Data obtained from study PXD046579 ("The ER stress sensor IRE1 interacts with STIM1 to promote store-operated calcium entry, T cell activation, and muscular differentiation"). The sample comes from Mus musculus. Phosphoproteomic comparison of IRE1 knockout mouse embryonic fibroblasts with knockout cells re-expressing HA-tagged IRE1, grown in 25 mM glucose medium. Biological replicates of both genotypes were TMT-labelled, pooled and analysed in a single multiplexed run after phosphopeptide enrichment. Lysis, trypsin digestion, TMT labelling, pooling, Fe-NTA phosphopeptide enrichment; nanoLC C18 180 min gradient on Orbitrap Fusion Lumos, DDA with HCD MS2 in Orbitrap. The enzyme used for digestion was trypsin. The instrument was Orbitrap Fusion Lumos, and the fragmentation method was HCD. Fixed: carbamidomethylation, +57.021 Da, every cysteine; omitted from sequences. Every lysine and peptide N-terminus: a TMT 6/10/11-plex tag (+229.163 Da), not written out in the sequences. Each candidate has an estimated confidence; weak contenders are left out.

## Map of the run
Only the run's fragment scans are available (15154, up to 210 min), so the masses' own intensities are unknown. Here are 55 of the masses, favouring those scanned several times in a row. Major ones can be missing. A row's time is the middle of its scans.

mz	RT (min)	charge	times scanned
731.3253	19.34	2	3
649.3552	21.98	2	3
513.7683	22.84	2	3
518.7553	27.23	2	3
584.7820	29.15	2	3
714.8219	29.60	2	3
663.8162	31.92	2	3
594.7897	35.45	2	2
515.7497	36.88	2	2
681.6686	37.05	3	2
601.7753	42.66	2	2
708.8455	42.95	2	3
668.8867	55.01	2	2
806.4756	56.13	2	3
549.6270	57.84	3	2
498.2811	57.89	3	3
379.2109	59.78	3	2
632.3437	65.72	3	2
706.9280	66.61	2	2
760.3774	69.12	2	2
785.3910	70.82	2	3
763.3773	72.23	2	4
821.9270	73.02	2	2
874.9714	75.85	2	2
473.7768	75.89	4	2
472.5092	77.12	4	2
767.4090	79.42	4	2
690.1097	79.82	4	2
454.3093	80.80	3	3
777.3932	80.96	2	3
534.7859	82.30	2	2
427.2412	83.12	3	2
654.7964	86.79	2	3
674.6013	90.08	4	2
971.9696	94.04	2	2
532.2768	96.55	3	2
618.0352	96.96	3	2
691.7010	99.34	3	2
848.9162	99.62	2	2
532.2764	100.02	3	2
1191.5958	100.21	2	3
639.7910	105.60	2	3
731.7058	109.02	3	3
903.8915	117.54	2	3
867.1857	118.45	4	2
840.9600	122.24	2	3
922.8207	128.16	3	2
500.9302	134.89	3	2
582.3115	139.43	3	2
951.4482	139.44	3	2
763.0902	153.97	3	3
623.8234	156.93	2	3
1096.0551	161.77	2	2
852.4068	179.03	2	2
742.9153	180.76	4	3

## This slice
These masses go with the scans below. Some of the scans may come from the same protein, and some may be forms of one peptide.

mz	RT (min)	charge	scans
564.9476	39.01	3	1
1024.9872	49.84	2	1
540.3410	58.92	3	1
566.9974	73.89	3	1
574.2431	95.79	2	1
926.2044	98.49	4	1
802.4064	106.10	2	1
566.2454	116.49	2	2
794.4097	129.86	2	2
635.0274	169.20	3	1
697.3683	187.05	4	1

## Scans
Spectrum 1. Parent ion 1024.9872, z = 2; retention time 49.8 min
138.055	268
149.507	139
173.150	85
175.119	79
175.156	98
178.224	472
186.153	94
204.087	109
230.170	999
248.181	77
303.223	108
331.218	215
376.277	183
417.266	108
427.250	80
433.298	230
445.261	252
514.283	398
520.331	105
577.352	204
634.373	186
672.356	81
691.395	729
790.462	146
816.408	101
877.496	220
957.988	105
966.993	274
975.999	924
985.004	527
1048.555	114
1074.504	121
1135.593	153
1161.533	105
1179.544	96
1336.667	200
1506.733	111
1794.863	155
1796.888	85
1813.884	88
Candidates, best first:
1. TNS(ph)TGGSSGNSVGGGSGK (0.95)
Protein: ELKS/Rab6-interacting/CAST family member 1 (Erc1, Q99MI1)
Ion assignments: 376.277 y1, 433.298 y2, 520.331 y3, 577.352 y4, 634.373 y5, 691.395 y6, 790.462 y7, 877.496 y8, 1048.555 y10, 1135.593 y11, 1336.667 y14, 331.218 b1, 445.261 b2, 1506.733 y16-H3PO4, 427.250 b2-H2O, 514.283 b3-H3PO4, 672.356 b5-H3PO4, 816.408 b7-H3PO4, 1074.504 b10-H3PO4, 1161.533 b11-H3PO4, 303.223 a1, 417.266 a2, 975.999 precursor-H3PO4++, 230.170 whole tag

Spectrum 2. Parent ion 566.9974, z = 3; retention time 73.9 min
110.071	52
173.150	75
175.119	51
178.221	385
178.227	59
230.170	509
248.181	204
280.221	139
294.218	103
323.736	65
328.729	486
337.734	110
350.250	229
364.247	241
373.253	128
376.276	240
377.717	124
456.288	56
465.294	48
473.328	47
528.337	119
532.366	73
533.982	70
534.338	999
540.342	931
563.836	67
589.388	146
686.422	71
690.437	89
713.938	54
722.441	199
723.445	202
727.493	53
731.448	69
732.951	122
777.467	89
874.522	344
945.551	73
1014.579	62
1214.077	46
Candidates, best first:
1. KS(ph)APSTGGVK (0.99)
Protein: Histone H3.3 (H3-3a, P84244) (or a close relative)
Ion assignments: 376.276 y1, 532.366 y3, 589.388 y4, 690.437 y5, 777.467 y6, 874.522 y7, 945.551 y8, 294.218 b1++, 377.717 b2++, 1014.579 y9-H3PO4, 328.729 b2-H3PO4++, 727.493 b3-H3PO4, 364.247 b3-H3PO4++, 456.288 b5-H3PO4++, 563.836 b8-H3PO4++, 534.338 precursor-H3PO4+++, 230.170 whole tag

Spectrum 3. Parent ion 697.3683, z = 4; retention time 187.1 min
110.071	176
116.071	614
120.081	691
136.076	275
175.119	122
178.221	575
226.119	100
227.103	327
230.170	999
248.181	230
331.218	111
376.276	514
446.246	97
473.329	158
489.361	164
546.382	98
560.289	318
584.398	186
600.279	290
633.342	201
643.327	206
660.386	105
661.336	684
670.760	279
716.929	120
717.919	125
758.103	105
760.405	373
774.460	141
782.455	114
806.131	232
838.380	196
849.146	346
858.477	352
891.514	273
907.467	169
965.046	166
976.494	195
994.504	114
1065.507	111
Candidates, best first:
1. ESNTVFSFLGLKPRPAS(ph)TAEP (0.65)
2. ESNTVFSFLGLKPRPAST(ph)AEP (0.35)
These differ only in where the modification sits.
Protein: SH3 domain-binding glutamic acid-rich-like protein 2 (Sh3bgrl2, Q8BG73)
Ion assignments, assuming the first: 116.071 y1, 446.246 b2, 560.289 b3, 661.336 b4, 760.405 b5, 907.467 b6, 994.504 b7, 891.514 b12++, 227.103 y2-H2O, 717.919 y12-H3PO4++, 774.460 y13-H3PO4++, 965.046 y16-H3PO4++, 643.327 b4-H2O, 976.494 b7-H2O, 331.218 a1, 633.342 a4, 120.081 imm(F), 230.170 whole tag

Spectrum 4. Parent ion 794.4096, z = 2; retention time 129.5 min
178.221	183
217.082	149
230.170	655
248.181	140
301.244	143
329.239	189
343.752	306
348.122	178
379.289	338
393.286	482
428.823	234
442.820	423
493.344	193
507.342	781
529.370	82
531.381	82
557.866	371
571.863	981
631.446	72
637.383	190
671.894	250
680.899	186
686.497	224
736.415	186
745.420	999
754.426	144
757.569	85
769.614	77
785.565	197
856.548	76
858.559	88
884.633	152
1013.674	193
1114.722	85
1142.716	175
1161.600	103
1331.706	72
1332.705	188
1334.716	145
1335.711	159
Candidates, best first:
1. VKVVEEMS(ph)E (0.99)
Protein: H/ACA ribonucleoprotein complex subunit DKC1 (Dkc1, Q9ESX5)
Ion assignments: 329.239 b1, 686.497 b2, 785.565 b3, 884.633 b4, 442.820 b4++, 1013.674 b5, 507.342 b5++, 1142.716 b6, 571.863 b6++, 637.383 b7++, 217.082 y2-H3PO4, 348.122 y3-H3PO4, 1161.600 y8-H3PO4, 671.894 b8-H3PO4++, 301.244 a1, 757.569 a3, 1114.722 a6, 745.420 precursor-H3PO4++, 230.170 whole tag

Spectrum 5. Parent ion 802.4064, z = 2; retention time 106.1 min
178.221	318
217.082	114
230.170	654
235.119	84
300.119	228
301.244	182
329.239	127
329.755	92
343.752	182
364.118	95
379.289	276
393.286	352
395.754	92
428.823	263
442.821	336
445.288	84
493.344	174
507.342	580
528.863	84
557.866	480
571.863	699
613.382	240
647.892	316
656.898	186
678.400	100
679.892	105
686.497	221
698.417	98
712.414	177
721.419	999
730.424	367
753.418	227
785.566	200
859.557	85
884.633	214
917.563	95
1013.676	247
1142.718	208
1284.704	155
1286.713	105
Compared with scan 4, this peptide measures about 15.99 Da heavier. Recurring here: scan 4's b2, b3, b4, b4++, b5, b5++, b6 and b6++.
Candidates, best first:
1. VKVVEEM(ox)S(ph)E (0.99)
Protein: H/ACA ribonucleoprotein complex subunit DKC1 (Dkc1, Q9ESX5)
Ion assignments: 329.239 b1, 686.497 b2, 785.566 b3, 884.633 b4, 442.821 b4++, 1013.676 b5, 507.342 b5++, 1142.718 b6, 571.863 b6++, 217.082 y2-H3PO4, 364.118 y3-H3PO4, 679.892 b8-H3PO4++, 301.244 a1, 753.418 precursor-H3PO4++, 230.170 whole tag

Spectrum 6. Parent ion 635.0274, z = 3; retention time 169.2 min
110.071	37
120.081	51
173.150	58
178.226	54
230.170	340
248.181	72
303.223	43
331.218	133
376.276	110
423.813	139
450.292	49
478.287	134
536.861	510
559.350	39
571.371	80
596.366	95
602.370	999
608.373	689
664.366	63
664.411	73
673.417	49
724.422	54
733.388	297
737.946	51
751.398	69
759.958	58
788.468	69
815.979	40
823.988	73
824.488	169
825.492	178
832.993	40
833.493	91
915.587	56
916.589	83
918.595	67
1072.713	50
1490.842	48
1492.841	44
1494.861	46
Candidates, best first:
1. TFWS(ph)PELKK (0.99)
Protein: ELKS/Rab6-interacting/CAST family member 1 (Erc1, Q99MI1) (or a close relative)
Ion assignments: 376.276 y1, 423.813 y3++, 1072.713 y5, 536.861 y5++, 331.218 b1, 478.287 b2, 664.366 b3, 571.371 y6-H3PO4++, 664.411 y7-H3PO4++, 737.946 y8-H3PO4++, 733.388 b4-H3PO4, 303.223 a1, 450.292 a2, 602.370 precursor-H3PO4+++, 120.081 imm(F), 230.170 whole tag

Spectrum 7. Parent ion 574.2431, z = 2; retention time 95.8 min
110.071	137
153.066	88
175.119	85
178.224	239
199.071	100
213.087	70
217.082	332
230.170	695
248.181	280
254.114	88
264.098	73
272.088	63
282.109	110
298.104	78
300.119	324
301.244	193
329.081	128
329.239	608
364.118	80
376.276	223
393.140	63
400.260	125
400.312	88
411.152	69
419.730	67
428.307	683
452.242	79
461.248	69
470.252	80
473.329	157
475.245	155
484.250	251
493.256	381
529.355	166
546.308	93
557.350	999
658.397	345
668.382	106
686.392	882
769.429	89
Relative to scan 5, the neutral mass is about 456.33 Da lighter. The peaks in common include scan 5's b1. Moved by the same mass: scan 5's b4 to 428.307 (b2 here), b5 to 557.350 (b3 here), b6 to 686.392 (b4 here).
Candidates, best first:
1. VVEEM(ox)S(ph)E (0.99)
Protein: H/ACA ribonucleoprotein complex subunit DKC1 (Dkc1, Q9ESX5)
Ion assignments: 329.239 b1, 428.307 b2, 557.350 b3, 686.392 b4, 217.082 y2-H3PO4, 364.118 y3-H3PO4, 668.382 b4-H2O, 769.429 b5-CH4SO, 301.244 a1, 400.312 a2, 529.355 a3, 658.397 a4, 230.170 whole tag

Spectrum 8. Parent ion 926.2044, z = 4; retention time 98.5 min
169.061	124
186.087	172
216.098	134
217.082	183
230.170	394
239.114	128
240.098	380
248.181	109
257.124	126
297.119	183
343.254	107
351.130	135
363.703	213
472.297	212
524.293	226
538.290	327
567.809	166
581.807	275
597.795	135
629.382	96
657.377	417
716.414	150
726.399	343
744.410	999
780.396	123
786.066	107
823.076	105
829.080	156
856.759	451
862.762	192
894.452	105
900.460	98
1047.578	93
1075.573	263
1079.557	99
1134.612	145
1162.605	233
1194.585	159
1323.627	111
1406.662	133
Candidates, best first:
1. LEGQSPPHSPPKGPEEDDETIQAEQQQGQS (0.90)
Protein: Evolutionarily conserved signaling intermediate in Toll pathway, mitochondrial (Ecsit, Q9QZH6)
Ion assignments: 343.254 b1, 472.297 b2, 657.377 b4, 744.410 b5, 1075.573 b8, 538.290 b8++, 1162.605 b9, 581.807 b9++, 786.066 b18+++, 829.080 b19+++, 862.762 b20+++, 900.460 b21+++, 216.098 y2-H2O, 217.082 y2-NH3, 726.399 b5-H2O, 629.382 a4, 716.414 a5, 1047.578 a8, 1134.612 a9, 186.087 internal GQ, 257.124 internal QQ, 230.170 whole tag

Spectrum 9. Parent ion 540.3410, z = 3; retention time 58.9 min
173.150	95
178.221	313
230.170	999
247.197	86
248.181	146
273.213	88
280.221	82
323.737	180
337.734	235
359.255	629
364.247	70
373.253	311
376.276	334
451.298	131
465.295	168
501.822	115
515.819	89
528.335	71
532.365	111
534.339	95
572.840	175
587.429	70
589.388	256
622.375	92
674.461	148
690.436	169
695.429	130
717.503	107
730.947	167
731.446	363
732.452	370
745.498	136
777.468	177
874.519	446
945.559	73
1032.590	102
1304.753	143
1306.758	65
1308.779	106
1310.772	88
Compared with scan 2, the neutral mass is about 79.97 Da lighter. Recurring here: scan 2's y1, y3, y4, y5, y6, y7 and y8. Moved by the same mass, divided by the ion's charge: that scan's b2++ to 337.734.
Candidates, best first:
1. KSAPSTGGVK (0.99)
Protein: Histone H3.3 (H3-3a, P84244) (or a close relative)
Ion assignments: 376.276 y1, 532.365 y3, 589.388 y4, 690.436 y5, 777.468 y6, 874.519 y7, 945.559 y8, 1032.590 y9, 587.429 b1, 674.461 b2, 337.734 b2++, 745.498 b3, 373.253 b3++, 465.295 b5++, 515.819 b6++, 572.840 b8++, 622.375 b9++, 364.247 b3-H2O++, 717.503 a3, 534.339 precursor-H2O+++, 230.170 whole tag

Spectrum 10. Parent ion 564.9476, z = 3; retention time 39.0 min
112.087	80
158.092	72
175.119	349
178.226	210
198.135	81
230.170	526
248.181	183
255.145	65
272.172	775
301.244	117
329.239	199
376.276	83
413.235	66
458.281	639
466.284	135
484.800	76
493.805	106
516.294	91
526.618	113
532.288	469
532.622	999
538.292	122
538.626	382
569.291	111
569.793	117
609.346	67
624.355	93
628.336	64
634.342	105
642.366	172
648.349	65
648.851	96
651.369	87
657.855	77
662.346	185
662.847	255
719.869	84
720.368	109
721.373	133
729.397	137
Candidates, best first:
1. VEPSSQSPGRS(ph)PR (0.95)
Protein: ELKS/Rab6-interacting/CAST family member 1 (Erc1, Q99MI1)
Ion assignments: 175.119 y1, 272.172 y2, 329.239 b1, 458.281 b2, 642.366 b4, 729.397 b5, 158.092 y1-NH3, 255.145 y2-NH3, 651.369 y6-H3PO4, 569.291 y11-H3PO4++, 624.355 b4-H2O, 662.346 b11-H3PO4++, 301.244 a1, 532.288 precursor-H3PO4+++, 112.087 imm(R-NH3), 230.170 whole tag, 569.793 y11-H3PO4++ 13C, 662.847 b11-H3PO4++ 13C

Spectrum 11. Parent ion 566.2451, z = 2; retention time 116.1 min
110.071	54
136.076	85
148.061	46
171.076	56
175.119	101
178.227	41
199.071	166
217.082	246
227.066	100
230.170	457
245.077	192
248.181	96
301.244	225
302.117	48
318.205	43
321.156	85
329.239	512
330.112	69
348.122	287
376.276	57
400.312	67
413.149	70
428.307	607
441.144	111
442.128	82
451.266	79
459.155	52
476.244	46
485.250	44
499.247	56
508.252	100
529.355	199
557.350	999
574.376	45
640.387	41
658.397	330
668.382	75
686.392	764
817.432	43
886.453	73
Against scan 7, the neutral mass is about 16.00 Da lighter. Shared peaks include that scan's b1, b2, b3 and b4.
Candidates, best first:
1. VVEEMS(ph)E (0.99)
Protein: H/ACA ribonucleoprotein complex subunit DKC1 (Dkc1, Q9ESX5)
Ion assignments: 148.061 y1, 329.239 b1, 428.307 b2, 557.350 b3, 686.392 b4, 817.432 b5, 217.082 y2-H3PO4, 348.122 y3-H3PO4, 668.382 b4-H2O, 886.453 b6-H3PO4, 301.244 a1, 400.312 a2, 529.355 a3, 658.397 a4, 230.170 whole tag

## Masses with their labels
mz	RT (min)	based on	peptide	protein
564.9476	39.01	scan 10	VEPSSQSPGRS(ph)PR	Erc1
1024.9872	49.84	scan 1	TNS(ph)TGGSSGNSVGGGSGK	Erc1
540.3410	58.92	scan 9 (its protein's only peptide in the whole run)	KSAPSTGGVK	H3-3a (or a close relative) (rests on one peptide)
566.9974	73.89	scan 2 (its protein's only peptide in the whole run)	KS(ph)APSTGGVK	H3-3a (or a close relative) (rests on one peptide)
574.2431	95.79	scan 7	VVEEM(ox)S(ph)E	Dkc1
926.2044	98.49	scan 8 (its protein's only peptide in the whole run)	LEGQSPPHSPPKGPEEDDETIQAEQQQGQS	Ecsit (rests on one peptide)
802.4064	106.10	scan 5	VKVVEEM(ox)S(ph)E	Dkc1
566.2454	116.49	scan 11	VVEEMS(ph)E	Dkc1
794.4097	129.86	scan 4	VKVVEEMS(ph)E	Dkc1
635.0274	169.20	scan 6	TFWS(ph)PELKK	Erc1 (or a close relative)
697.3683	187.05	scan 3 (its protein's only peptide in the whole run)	ESNTVFSFLGLKPRPAS(ph)TAEP (site uncertain)	Sh3bgrl2 (rests on one peptide)

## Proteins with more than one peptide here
- Scans 1, 6 and 10: 3 peptides of ELKS/Rab6-interacting/CAST family member 1 (Erc1, Q99MI1). These scans cover residues 11-23, 35-52 and 188-196 of its 1120 residues. 1 of the peptides could also come from a close relative.
- Scans 4, 5, 7 and 11: 2 peptides of H/ACA ribonucleoprotein complex subunit DKC1 (Dkc1, Q9ESX5). These scans cover residues 501-509 of its 509 residues.